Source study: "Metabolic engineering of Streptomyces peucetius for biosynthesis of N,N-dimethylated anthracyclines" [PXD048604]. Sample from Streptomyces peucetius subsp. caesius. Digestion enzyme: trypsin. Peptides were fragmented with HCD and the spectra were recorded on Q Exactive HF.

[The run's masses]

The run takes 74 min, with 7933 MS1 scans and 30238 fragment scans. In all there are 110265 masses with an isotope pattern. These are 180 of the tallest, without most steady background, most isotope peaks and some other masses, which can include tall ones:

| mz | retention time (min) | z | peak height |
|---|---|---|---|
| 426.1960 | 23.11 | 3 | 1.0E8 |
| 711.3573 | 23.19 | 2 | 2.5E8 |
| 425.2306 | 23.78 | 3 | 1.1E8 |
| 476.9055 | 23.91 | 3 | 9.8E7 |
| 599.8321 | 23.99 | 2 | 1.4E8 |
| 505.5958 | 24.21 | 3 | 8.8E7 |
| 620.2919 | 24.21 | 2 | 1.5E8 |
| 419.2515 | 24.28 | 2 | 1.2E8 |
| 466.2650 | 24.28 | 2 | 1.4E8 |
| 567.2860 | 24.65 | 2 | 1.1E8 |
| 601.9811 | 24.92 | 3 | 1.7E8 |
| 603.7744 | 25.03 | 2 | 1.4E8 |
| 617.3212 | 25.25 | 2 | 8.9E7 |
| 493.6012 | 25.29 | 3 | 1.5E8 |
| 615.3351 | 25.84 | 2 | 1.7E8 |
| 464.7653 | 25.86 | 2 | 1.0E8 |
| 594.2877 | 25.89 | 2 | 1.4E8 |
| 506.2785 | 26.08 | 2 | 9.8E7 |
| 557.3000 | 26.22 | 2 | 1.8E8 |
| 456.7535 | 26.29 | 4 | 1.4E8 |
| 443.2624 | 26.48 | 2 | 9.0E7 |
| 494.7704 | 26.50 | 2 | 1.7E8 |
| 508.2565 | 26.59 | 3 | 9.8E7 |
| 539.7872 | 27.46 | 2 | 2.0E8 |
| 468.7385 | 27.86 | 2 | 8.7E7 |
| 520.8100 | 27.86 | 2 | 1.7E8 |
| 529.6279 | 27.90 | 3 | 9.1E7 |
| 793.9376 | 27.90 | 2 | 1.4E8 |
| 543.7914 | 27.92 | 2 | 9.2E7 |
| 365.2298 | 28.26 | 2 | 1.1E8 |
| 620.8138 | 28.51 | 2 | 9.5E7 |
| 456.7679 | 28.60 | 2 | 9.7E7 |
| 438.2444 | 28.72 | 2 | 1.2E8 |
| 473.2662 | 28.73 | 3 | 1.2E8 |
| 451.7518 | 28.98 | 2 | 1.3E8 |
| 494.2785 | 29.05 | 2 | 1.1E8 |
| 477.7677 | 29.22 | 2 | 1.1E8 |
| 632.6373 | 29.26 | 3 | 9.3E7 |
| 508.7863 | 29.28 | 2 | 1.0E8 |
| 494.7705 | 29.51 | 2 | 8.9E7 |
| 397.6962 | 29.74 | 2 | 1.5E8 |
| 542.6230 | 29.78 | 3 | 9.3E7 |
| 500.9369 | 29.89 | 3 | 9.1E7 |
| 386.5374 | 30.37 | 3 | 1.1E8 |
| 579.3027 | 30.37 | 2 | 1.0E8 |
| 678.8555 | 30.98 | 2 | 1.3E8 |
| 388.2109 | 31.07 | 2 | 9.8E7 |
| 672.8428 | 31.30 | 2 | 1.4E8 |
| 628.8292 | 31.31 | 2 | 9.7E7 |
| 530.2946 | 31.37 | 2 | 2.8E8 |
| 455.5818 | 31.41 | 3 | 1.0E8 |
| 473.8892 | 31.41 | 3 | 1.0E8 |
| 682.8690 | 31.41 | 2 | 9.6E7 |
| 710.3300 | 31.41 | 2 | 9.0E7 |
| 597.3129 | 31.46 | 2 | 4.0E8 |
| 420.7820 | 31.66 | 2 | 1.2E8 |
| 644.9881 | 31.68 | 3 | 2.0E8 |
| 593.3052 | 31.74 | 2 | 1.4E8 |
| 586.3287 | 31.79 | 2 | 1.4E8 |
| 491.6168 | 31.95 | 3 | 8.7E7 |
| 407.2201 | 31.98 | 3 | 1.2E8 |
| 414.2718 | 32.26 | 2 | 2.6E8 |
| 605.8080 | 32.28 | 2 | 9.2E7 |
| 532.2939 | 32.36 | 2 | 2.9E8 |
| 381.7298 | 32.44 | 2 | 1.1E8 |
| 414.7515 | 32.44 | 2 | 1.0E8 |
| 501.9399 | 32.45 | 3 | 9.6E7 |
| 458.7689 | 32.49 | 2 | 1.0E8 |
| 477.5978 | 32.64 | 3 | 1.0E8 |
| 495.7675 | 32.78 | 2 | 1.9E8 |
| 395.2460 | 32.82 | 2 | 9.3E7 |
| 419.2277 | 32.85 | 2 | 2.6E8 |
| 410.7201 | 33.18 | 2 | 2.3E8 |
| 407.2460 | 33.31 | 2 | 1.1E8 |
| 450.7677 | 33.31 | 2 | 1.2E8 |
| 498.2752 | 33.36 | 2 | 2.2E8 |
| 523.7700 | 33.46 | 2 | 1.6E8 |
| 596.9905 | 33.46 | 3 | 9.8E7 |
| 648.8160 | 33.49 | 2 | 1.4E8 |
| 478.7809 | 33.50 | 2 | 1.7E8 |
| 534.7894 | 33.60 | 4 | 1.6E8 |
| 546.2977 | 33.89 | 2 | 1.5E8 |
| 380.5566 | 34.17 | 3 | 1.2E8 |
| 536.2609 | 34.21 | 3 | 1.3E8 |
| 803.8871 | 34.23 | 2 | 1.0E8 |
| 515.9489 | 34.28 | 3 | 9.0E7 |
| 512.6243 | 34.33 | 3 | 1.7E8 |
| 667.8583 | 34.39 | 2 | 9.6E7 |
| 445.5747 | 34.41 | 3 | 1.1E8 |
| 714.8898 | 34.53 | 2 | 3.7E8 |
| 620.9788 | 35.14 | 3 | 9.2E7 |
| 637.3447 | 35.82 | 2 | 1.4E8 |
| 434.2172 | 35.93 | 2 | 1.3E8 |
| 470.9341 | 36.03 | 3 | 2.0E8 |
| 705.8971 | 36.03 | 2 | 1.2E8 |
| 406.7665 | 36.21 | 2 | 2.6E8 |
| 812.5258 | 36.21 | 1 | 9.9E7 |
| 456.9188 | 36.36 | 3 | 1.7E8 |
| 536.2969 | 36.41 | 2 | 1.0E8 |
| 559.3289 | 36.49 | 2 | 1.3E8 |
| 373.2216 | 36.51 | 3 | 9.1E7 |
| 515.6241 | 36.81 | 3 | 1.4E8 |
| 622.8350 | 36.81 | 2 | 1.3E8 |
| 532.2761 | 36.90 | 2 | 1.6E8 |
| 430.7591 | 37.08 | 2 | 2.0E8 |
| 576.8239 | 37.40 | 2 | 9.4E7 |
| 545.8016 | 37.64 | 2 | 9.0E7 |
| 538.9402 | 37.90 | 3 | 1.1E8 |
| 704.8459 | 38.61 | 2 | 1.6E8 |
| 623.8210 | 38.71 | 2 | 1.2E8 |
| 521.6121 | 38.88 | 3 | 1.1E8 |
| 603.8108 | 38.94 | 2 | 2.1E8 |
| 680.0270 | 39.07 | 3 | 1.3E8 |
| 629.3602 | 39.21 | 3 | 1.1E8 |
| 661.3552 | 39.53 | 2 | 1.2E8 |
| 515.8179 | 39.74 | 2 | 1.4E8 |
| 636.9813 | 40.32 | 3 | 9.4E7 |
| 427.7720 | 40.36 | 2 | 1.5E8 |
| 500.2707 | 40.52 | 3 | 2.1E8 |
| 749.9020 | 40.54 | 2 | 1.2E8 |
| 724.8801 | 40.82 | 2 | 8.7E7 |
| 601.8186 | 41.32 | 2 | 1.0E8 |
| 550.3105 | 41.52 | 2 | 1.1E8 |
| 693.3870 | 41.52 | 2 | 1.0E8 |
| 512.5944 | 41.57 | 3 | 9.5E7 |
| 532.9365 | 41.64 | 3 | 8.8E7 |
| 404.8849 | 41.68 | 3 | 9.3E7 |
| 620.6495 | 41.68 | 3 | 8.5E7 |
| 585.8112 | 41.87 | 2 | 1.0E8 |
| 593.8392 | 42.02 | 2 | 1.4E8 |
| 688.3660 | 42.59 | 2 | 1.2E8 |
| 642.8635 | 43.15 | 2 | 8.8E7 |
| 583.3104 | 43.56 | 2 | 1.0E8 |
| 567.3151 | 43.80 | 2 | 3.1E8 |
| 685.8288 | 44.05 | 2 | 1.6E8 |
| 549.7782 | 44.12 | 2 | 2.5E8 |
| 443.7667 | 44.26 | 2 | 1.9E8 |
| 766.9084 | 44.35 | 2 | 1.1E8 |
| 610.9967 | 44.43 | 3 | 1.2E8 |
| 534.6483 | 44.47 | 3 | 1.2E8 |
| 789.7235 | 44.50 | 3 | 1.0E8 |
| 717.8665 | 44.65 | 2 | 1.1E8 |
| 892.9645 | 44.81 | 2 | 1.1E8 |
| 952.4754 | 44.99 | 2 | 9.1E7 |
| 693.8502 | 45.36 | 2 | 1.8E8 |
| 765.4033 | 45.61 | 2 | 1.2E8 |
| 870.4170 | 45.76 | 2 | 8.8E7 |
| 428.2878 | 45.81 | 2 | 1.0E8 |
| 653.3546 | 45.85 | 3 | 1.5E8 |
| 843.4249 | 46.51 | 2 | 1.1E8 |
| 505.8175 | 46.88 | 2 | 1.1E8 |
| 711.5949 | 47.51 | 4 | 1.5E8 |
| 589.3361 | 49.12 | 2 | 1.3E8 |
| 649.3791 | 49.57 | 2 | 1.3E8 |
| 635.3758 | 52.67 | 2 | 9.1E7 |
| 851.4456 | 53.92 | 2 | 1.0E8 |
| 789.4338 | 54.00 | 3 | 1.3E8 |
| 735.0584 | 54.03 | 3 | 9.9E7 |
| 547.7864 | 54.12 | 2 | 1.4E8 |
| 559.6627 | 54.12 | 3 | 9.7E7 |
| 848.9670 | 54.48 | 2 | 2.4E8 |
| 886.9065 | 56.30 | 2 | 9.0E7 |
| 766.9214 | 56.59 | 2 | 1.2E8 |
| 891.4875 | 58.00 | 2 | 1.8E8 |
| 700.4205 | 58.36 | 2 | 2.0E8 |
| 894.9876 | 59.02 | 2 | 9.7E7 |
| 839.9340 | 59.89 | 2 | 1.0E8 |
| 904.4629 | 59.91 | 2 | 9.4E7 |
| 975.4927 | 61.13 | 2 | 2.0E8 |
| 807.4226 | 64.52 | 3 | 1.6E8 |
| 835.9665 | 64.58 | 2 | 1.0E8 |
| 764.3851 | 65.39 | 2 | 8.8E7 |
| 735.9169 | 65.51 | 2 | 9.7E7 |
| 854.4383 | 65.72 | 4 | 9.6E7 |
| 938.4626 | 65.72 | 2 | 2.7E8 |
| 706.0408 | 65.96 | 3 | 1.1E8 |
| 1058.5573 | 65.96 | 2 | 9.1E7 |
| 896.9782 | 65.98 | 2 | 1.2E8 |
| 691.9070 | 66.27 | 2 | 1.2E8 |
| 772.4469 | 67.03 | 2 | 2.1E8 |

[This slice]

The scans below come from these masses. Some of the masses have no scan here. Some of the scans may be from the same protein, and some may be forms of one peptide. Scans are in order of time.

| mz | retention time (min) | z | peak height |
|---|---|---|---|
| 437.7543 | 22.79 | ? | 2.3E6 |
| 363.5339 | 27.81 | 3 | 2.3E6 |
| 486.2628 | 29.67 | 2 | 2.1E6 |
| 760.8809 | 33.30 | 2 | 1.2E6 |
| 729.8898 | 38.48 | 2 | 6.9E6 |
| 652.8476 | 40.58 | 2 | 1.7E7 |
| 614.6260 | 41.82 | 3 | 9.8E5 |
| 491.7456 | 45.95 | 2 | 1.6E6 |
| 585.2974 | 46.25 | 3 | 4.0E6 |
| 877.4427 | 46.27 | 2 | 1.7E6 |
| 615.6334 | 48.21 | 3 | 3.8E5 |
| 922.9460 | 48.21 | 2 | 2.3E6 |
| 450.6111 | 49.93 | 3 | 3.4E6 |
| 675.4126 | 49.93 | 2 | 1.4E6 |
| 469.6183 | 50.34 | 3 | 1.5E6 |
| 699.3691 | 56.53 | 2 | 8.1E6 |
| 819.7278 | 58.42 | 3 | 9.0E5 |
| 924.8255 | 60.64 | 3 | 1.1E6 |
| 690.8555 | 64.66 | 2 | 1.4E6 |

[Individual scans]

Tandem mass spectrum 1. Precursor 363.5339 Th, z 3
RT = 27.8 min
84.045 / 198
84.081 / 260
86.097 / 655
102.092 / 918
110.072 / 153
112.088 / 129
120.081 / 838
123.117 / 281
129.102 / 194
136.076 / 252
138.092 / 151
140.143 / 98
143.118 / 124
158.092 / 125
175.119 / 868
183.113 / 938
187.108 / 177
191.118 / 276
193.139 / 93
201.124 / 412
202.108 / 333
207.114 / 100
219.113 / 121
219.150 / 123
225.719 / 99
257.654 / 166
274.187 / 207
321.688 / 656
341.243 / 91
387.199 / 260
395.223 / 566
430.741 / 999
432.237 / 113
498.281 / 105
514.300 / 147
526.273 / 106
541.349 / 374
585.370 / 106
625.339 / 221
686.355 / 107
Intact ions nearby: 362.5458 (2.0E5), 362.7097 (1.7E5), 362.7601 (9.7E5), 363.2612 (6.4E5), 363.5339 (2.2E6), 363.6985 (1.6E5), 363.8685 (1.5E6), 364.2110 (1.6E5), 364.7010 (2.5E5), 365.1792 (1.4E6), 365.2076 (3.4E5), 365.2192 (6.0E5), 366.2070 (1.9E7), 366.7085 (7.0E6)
Interpretation: EVAFVRPDR
ID confidence: secure
Ions assigned:
430.741 y(7)^2
175.119 y(1)
120.081 immonium F
321.688 y(5)^2
395.223 y(6)^2
201.124 a(2)
191.118 internal-AF-CO
387.199 y(3)
625.339 y(5)-NH3
84.045 immonium E-H2O
112.088 immonium R-NH3
158.092 y(1)-NH3
219.113 internal-AF
526.273 y(4)-NH3

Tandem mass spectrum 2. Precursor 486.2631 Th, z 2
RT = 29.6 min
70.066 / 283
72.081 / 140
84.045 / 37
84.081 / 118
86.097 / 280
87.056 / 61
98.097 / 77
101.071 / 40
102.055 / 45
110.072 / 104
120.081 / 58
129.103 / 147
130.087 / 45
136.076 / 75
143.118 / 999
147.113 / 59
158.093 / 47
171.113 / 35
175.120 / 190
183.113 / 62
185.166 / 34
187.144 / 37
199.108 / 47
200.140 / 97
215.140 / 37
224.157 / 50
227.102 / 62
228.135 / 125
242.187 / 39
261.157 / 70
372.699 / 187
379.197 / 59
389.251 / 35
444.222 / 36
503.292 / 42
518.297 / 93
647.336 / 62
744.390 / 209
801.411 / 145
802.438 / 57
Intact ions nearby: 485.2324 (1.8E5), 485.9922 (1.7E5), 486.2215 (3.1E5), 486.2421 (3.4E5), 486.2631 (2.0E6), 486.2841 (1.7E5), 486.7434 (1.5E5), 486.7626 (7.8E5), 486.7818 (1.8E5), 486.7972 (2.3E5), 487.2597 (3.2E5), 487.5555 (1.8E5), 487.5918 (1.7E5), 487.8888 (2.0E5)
Interpretation: unassigned

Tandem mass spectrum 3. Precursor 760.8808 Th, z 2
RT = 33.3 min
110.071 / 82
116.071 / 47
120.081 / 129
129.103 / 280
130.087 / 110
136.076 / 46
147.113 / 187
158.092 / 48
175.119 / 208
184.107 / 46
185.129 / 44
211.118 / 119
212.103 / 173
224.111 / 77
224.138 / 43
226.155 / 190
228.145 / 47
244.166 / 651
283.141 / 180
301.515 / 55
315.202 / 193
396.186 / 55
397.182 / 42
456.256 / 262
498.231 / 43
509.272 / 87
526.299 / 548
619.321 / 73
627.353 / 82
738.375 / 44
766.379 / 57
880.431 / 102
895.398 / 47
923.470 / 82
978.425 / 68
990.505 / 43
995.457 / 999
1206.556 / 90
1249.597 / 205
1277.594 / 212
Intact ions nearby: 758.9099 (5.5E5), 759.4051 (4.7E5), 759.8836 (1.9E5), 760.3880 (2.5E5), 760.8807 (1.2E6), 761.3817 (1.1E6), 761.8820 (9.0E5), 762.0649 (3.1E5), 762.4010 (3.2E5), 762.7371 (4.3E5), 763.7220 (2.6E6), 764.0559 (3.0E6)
Interpretation: ARIDYFNDPNAPK
ID confidence: secure
Ions assigned:
995.457 b(8)
244.166 y(2)
526.299 y(5)
129.103 y(1)-H2O
456.256 b(4)
1277.594 b(11)
1249.597 a(11)
315.202 y(3)
226.155 y(2)-H2O
147.113 y(1)
283.141 internal-PNA
212.103 internal-PN
120.081 immonium F
211.118 b(2)-NH3
130.087 y(1)-NH3
880.431 b(7)
1206.556 b(10)
509.272 y(5)-NH3
619.321 b(5)
978.425 b(8)-NH3
766.379 b(6)
228.145 b(2)
136.076 immonium Y
184.107 internal-PN-CO
498.231 b(8)^2

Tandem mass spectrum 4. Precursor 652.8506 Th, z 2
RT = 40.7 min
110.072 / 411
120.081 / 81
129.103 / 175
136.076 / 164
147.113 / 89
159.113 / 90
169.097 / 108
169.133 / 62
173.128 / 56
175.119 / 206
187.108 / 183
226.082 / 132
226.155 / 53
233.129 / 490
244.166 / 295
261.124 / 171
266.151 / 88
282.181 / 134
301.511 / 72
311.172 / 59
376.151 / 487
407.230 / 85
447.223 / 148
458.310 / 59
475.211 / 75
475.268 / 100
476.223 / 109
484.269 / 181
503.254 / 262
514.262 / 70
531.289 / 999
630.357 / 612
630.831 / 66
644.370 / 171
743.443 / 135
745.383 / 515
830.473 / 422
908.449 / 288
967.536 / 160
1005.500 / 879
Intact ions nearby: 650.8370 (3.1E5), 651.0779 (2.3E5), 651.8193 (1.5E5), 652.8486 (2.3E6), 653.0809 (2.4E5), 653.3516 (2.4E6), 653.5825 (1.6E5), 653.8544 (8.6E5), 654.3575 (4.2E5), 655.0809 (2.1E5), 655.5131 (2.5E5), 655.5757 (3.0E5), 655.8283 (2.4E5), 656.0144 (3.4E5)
Interpretation: VSIPYDVPTSAR
ID confidence: secure
Ions assigned:
531.289 y(5)
1005.500 y(9)
630.357 y(6)
745.383 y(7)
233.129 internal-PY-CO
376.151 internal-PYD
908.449 y(8)
503.254 y(9)^2
175.119 y(1)
187.108 b(2)
261.124 internal-PY
136.076 immonium Y
282.181 b(3)-H2O
169.097 b(2)-H2O
159.113 a(2)
514.262 y(5)-NH3

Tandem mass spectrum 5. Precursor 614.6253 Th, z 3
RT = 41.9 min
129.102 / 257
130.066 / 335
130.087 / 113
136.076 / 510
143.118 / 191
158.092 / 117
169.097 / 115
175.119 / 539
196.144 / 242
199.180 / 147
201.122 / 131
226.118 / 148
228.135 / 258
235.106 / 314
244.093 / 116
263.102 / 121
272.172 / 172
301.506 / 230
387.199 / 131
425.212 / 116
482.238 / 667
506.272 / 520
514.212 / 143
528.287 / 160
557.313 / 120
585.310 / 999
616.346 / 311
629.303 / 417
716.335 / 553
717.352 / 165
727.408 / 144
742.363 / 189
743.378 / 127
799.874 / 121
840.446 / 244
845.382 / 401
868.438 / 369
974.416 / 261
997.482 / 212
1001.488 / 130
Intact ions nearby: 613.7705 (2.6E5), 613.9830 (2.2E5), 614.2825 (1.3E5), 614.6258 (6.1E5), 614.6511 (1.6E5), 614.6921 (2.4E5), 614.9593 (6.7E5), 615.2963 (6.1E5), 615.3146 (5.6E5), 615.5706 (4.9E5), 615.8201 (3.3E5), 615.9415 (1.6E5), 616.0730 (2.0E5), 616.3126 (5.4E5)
Interpretation: RLNSGGPWEESFGYSR
ID confidence: secure
Ions assigned:
585.310 b(6)
482.238 y(4)
716.335 y(6)
175.119 y(1)
136.076 immonium Y
629.303 y(5)
845.382 y(7)
868.438 b(8)
235.106 internal-SF
974.416 y(8)
228.135 internal-LN
840.446 a(8)
997.482 b(9)
528.287 b(5)
557.313 a(6)
158.092 y(1)-NH3
425.212 y(3)

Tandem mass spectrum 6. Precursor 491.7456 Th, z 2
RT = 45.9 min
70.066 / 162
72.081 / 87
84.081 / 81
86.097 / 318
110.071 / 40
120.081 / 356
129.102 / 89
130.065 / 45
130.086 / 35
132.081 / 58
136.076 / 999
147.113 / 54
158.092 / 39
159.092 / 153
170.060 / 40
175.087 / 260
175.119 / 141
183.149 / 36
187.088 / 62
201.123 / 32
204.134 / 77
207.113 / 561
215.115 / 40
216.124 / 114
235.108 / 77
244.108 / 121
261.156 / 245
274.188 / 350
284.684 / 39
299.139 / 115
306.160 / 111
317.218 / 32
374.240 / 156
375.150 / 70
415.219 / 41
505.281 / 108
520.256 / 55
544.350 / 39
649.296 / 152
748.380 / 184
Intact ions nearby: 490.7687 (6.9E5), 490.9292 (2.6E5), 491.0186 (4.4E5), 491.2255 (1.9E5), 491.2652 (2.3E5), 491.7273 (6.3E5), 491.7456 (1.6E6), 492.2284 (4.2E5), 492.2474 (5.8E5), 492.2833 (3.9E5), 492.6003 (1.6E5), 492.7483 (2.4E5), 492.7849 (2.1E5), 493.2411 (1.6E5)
Interpretation: AYGWMLGGK
ID confidence: secure
Ions assigned:
136.076 immonium Y
207.113 a(2)
86.097 immonium L/I
261.156 y(3)
748.380 y(7)
374.240 y(4)
159.092 immonium W
244.108 internal-GW
505.281 y(5)
129.102 y(1)-H2O
84.081 immonium K-NH3
204.134 y(2)
235.108 b(2)
375.150 internal-GWM
147.113 y(1)
130.086 y(1)-NH3

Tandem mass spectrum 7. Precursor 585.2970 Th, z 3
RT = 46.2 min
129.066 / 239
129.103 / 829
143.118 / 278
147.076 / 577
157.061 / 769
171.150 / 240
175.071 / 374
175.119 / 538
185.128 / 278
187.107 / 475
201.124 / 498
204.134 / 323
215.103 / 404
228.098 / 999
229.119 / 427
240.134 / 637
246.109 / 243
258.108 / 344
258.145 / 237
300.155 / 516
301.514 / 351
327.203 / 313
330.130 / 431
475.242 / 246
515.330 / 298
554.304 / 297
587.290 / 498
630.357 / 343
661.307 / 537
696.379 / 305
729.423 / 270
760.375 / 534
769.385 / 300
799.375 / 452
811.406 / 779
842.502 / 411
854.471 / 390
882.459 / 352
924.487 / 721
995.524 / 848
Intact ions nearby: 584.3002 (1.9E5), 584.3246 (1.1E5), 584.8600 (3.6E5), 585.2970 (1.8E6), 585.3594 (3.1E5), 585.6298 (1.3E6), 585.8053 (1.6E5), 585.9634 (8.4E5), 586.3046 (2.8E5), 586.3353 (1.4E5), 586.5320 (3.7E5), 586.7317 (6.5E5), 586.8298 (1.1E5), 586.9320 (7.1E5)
Interpretation: SSAADVDLALDAAHAAAGK
ID confidence: probable
Ions assigned:
228.098 b(3)-H2O
995.524 y(11)
129.103 y(1)-H2O
811.406 y(9)
157.061 b(2)-H2O
924.487 y(10)
147.076 a(2)
300.155 internal-DLA
187.107 y(2)-NH3
330.130 internal-DVD
175.071 b(2)
258.108 internal-AAD
204.134 y(2)
696.379 y(8)
554.304 y(6)
246.109 b(3)
258.145 y(3)-NH3

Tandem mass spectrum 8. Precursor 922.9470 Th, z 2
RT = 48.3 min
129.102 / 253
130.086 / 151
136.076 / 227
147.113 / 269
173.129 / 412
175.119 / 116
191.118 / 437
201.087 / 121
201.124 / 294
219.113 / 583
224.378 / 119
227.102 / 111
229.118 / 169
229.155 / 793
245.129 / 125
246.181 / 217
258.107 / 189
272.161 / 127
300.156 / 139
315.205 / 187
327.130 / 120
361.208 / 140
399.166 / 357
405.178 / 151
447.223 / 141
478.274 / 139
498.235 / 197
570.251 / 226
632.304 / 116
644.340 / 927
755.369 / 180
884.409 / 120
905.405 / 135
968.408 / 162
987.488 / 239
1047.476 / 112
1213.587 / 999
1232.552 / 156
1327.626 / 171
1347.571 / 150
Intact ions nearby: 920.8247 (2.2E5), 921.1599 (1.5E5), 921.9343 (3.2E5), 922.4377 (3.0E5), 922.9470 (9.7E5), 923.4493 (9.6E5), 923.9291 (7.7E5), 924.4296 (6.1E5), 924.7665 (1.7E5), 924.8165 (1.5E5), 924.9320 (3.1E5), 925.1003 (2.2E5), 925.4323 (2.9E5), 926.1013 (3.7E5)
Interpretation: AFIDANPESQQPWDVK
ID confidence: secure
Ions assigned:
1213.587 y(10)
644.340 y(5)
229.155 y(2)-NH3
219.113 b(2)
191.118 a(2)
399.166 internal-PWD
147.113 y(1)
129.102 y(1)-H2O
987.488 y(8)
570.251 internal-PESQQ
246.181 y(2)
498.235 internal-PWDV
755.369 y(6)-NH3
1327.626 y(11)
229.118 internal-ID
130.086 y(1)-NH3
447.223 b(4)
361.208 y(3)
300.156 internal-IDA
632.304 b(6)
227.102 internal-PE
Likely also present: TVAEVDANYEDFQFAK [z=2] - b(2) 201.124, b(3) 272.161, y(7) 884.409, y(8) 1047.476, y(10) 1232.552

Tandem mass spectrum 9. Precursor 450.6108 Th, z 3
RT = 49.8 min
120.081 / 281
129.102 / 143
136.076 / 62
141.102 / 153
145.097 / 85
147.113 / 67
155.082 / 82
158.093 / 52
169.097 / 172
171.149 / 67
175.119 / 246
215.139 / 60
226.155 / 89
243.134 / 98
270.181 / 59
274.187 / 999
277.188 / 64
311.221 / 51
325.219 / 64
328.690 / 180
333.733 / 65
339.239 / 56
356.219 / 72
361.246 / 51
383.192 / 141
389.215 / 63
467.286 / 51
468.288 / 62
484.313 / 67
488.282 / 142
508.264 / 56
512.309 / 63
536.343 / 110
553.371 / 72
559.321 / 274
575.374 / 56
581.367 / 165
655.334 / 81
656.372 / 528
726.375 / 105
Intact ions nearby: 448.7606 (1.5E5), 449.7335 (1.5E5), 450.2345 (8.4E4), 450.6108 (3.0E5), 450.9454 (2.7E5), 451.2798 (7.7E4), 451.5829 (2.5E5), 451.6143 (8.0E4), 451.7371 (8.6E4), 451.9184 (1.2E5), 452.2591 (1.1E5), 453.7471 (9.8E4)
Interpretation: PKLELLPAVDVR
ID confidence: secure
Ions assigned:
274.187 y(2)
656.372 y(6)
559.321 y(5)
175.119 y(1)
328.690 y(6)^2
169.097 internal-PA
581.367 b(5)
141.102 internal-PA-CO
488.282 y(4)
383.192 internal-PAVD
243.134 internal-LE
226.155 b(2)
356.219 internal-LEL
553.371 a(5)
484.313 internal-KLEL
389.215 y(3)
215.139 internal-LE-CO
339.239 b(3)
158.093 y(1)-NH3

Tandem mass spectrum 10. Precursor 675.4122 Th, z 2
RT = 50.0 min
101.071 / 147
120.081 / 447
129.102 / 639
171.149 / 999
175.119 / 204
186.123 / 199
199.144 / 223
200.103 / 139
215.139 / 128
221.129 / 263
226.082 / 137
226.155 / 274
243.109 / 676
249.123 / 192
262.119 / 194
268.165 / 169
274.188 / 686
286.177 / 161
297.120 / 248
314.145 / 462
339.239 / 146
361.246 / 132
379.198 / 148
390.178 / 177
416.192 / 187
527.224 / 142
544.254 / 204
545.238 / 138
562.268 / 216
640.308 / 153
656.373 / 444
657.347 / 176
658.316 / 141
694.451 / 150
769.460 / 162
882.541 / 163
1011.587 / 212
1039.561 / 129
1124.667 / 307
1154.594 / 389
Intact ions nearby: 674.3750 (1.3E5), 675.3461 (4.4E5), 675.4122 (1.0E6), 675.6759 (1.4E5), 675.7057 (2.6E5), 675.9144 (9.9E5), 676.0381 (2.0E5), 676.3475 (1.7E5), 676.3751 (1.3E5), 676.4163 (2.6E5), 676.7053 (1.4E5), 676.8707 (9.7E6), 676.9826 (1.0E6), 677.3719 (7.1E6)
Same neutral mass as scan 9, at another charge and at about the same time. The peaks in common include that scan's b(2), b(3), y(1), y(2) and y(6).
Interpretation: PKLELLPAVDVR
ID confidence: secure
Ions assigned:
274.188 y(2)
656.373 y(6)
1124.667 y(10)
226.155 b(2)
1011.587 y(9)
175.119 y(1)
268.165 internal-PAV
882.541 y(8)
769.460 y(7)
694.451 b(6)
339.239 b(3)

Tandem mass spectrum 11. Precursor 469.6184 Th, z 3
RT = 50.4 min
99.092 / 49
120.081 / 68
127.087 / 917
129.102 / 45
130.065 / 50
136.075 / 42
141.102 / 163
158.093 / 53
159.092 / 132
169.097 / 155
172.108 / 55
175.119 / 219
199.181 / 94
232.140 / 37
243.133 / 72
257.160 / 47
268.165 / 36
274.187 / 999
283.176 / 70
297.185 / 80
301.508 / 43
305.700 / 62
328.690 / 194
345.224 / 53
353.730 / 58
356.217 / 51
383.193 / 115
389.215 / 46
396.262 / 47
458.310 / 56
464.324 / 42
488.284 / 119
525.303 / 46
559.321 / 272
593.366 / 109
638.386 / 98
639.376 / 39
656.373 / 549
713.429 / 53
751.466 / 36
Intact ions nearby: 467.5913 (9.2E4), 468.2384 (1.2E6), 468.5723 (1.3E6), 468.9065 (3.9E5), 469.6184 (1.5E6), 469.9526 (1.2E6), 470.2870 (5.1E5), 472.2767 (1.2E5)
Compared with scan 9, this peptide measures about 57.02 Da heavier. Recurring here: that scan's y(1), y(2), y(3), y(4), y(5), y(6) and y(6)^2. Moved by the same mass: scan 9's b(2) to 283.176, b(3) to 396.262, b(5) to 638.386.
Interpretation: (cam)-PKLELLPAVDVR
ID confidence: uncertain
Other candidates: PK(cam)LELLPAVDVR - outside chance
Ions assigned for the first candidate:
274.187 y(2)
127.087 a(1)
656.373 y(6)
559.321 y(5)
175.119 y(1)
328.690 y(6)^2
141.102 internal-PA-CO
169.097 internal-PA
488.284 y(4)
383.193 internal-PAVD
638.386 b(5)
243.133 internal-LE
283.176 b(2)
158.093 y(1)-NH3
356.217 internal-LEL
396.262 b(3)
257.160 y(2)-NH3
389.215 y(3)
525.303 b(4)
268.165 internal-PAV
751.466 b(6)

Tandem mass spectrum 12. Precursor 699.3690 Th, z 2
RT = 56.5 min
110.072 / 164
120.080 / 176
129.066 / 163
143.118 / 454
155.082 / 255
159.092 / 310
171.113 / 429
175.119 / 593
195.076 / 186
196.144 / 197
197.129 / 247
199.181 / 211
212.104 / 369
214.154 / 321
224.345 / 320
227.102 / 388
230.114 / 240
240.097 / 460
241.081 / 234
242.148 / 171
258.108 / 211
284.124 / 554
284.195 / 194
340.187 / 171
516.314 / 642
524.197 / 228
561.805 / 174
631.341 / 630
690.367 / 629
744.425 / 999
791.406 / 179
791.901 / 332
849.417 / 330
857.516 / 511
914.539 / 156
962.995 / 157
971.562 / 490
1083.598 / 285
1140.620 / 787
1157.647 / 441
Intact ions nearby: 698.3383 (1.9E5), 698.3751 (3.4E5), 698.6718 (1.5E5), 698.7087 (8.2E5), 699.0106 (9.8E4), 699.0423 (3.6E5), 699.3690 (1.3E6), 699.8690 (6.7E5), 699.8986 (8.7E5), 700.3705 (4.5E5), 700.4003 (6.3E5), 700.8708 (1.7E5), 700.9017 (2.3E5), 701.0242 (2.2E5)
Interpretation: QEGPELLDLVER
ID confidence: secure
Ions assigned:
744.425 y(6)
1140.620 y(10)
516.314 y(4)
631.341 y(5)
690.367 parent-H2O^2
175.119 y(1)
284.124 internal-EGP
857.516 y(7)
240.097 b(2)-H2O
227.102 internal-PE
1083.598 y(9)
155.082 internal-GP
230.114 a(2)
241.081 b(2)-NH3
524.197 b(5)-NH3
258.108 b(2)
561.805 y(10)-H2O^2
340.187 internal-PEL

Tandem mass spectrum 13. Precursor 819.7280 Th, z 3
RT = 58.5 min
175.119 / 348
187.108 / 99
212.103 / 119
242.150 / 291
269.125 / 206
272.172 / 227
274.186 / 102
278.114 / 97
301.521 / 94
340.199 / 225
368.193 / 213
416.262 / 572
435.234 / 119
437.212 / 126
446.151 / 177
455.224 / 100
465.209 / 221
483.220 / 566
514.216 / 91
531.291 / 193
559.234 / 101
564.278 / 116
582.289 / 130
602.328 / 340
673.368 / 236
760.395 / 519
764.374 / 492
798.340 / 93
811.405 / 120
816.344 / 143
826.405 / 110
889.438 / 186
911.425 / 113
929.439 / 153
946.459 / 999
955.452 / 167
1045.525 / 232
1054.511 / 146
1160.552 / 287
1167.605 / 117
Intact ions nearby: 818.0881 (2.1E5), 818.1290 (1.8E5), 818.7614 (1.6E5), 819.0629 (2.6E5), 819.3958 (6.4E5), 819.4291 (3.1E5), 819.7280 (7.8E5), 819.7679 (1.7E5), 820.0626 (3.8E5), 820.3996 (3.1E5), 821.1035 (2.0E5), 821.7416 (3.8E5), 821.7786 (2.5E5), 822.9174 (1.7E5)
Interpretation: TDNDLWALPGGGVDVGESAADAAVR isolated at M+1
ID confidence: secure
Ions assigned:
946.459 y(10)
416.262 y(4)
483.220 internal-PGGGVD
760.395 y(8)
764.374 y(17)^2
175.119 y(1)
602.328 y(6)
242.150 internal-AAV
1160.552 y(12)
673.368 y(7)
1045.525 y(11)
368.193 internal-PGGGV
269.125 internal-PGGG
531.291 y(5)
889.438 y(9)
446.151 b(4)
929.439 b(8)
1054.511 y(22)-H2O^2
816.344 b(7)
212.103 internal-PGG
911.425 b(8)-H2O
274.186 y(2)
559.234 b(5)
798.340 b(7)-H2O

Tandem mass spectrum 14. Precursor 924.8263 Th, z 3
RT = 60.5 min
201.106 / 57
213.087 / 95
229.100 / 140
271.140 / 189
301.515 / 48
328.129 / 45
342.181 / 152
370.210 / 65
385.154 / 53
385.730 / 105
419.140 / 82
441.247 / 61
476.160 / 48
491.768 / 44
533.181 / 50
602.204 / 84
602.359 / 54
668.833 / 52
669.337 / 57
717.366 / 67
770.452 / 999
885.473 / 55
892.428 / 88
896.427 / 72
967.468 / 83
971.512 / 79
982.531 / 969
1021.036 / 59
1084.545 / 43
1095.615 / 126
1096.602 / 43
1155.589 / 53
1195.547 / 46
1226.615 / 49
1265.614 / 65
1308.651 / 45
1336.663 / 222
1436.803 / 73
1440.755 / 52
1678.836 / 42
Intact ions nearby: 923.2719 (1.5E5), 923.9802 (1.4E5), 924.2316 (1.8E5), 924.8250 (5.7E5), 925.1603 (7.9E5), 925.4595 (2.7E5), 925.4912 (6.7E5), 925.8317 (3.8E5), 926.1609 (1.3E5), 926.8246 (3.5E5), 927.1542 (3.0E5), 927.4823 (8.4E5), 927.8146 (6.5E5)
Interpretation: AAQVAGGEAHPIYAPMLLPDPATAAALR
ID confidence: probable
Ions assigned:
770.452 y(8)
982.531 y(10)
1336.663 b(14)
271.140 b(3)
229.100 internal-PM
1095.615 y(11)
385.730 y(8)^2
213.087 internal-PD
892.428 b(10)
1436.803 y(14)
717.366 b(15)^2
370.210 b(4)
1265.614 b(13)
441.247 b(5)
201.106 internal-PM-CO
669.337 b(14)^2 13C
885.473 y(9)
602.359 y(6)
668.833 b(14)^2
491.768 y(10)^2
1084.545 b(12)-H2O

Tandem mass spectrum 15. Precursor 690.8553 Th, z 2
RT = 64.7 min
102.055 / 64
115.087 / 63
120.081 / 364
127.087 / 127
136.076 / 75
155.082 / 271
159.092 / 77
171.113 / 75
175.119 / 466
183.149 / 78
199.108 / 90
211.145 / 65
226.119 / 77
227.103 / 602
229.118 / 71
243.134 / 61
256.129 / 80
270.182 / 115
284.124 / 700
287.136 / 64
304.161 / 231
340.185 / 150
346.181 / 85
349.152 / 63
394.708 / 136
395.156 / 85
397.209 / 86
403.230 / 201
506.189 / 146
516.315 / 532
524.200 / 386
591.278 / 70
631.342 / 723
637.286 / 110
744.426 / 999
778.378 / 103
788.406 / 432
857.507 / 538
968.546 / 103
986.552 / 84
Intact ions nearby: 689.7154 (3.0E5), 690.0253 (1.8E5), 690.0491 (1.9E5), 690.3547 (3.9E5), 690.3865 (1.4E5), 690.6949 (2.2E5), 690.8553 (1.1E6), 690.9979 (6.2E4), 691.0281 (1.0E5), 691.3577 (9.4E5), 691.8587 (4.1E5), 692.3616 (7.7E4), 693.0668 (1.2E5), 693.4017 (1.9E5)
Compared with scan 12, this peptide measures about 17.03 Da lighter. Shared peaks include that scan's y(1), y(4), y(5), y(6) and y(7).
Interpretation: (pyro)-QEGPELLDLVER
ID confidence: secure
Ions assigned:
744.426 y(6)
631.342 y(5)
284.124 internal-EGP
227.103 internal-PE
857.507 y(7)
516.315 y(4)
175.119 y(1)
524.200 b(5)
155.082 internal-GP
304.161 y(2)
403.230 y(3)
340.185 internal-PEL
506.189 b(5)-H2O
127.087 internal-GP-CO
637.286 b(6)
968.546 y(8)-H2O
199.108 internal-PE-CO
397.209 internal-GPEL
395.156 b(4)
986.552 y(8)
229.118 internal-LD
287.136 y(2)-NH3
102.055 immonium E
243.134 internal-EL

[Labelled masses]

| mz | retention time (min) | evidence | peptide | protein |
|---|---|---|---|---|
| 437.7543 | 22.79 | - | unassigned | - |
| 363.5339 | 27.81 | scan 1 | EVAFVRPDR | NUDIX domain-containing protein (A0ABY6I4I9) |
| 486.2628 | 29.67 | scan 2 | unassigned | - |
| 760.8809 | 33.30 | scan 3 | ARIDYFNDPNAPK | NUDIX domain-containing protein (A0ABY6I4I9) |
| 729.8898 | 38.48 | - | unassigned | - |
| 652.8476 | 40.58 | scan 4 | VSIPYDVPTSAR | SAM-dependent methyltransferase (A0ABY6IBZ1) |
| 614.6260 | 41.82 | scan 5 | RLNSGGPWEESFGYSR | - |
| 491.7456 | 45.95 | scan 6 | AYGWMLGGK | SAM-dependent methyltransferase (A0ABY6IBZ1) |
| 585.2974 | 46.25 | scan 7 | SSAADVDLALDAAHAAAGK | - |
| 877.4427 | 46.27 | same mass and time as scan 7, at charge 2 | SSAADVDLALDAAHAAAGK | - |
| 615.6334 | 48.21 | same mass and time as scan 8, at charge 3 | AFIDANPESQQPWDVK | - |
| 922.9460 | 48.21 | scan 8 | AFIDANPESQQPWDVK | - |
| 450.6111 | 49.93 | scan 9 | PKLELLPAVDVR | priA |
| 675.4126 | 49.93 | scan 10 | PKLELLPAVDVR | priA |
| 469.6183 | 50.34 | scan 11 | (cam)-PKLELLPAVDVR (uncertain) | priA, if the peptide is right |
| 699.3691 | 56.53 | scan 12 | QEGPELLDLVER | - |
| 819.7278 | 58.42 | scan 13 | TDNDLWALPGGGVDVGESAADAAVR isolated at M+1 | NUDIX domain-containing protein (A0ABY6I4I9) |
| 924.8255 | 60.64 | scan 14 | AAQVAGGEAHPIYAPMLLPDPATAAALR | - |
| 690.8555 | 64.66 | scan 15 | (pyro)-QEGPELLDLVER | - |

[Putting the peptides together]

- Scans 1, 3 and 13: 3 peptides of NUDIX domain-containing protein (OGH68_10560, A0ABY6I4I9). These scans cover residues 2-14, 39-63 and 121-129 of its 156 residues.
- Scans 4 and 6: 2 peptides of SAM-dependent methyltransferase (OGH68_19175, A0ABY6IBZ1). These scans cover residues 10-30 of its 288 residues.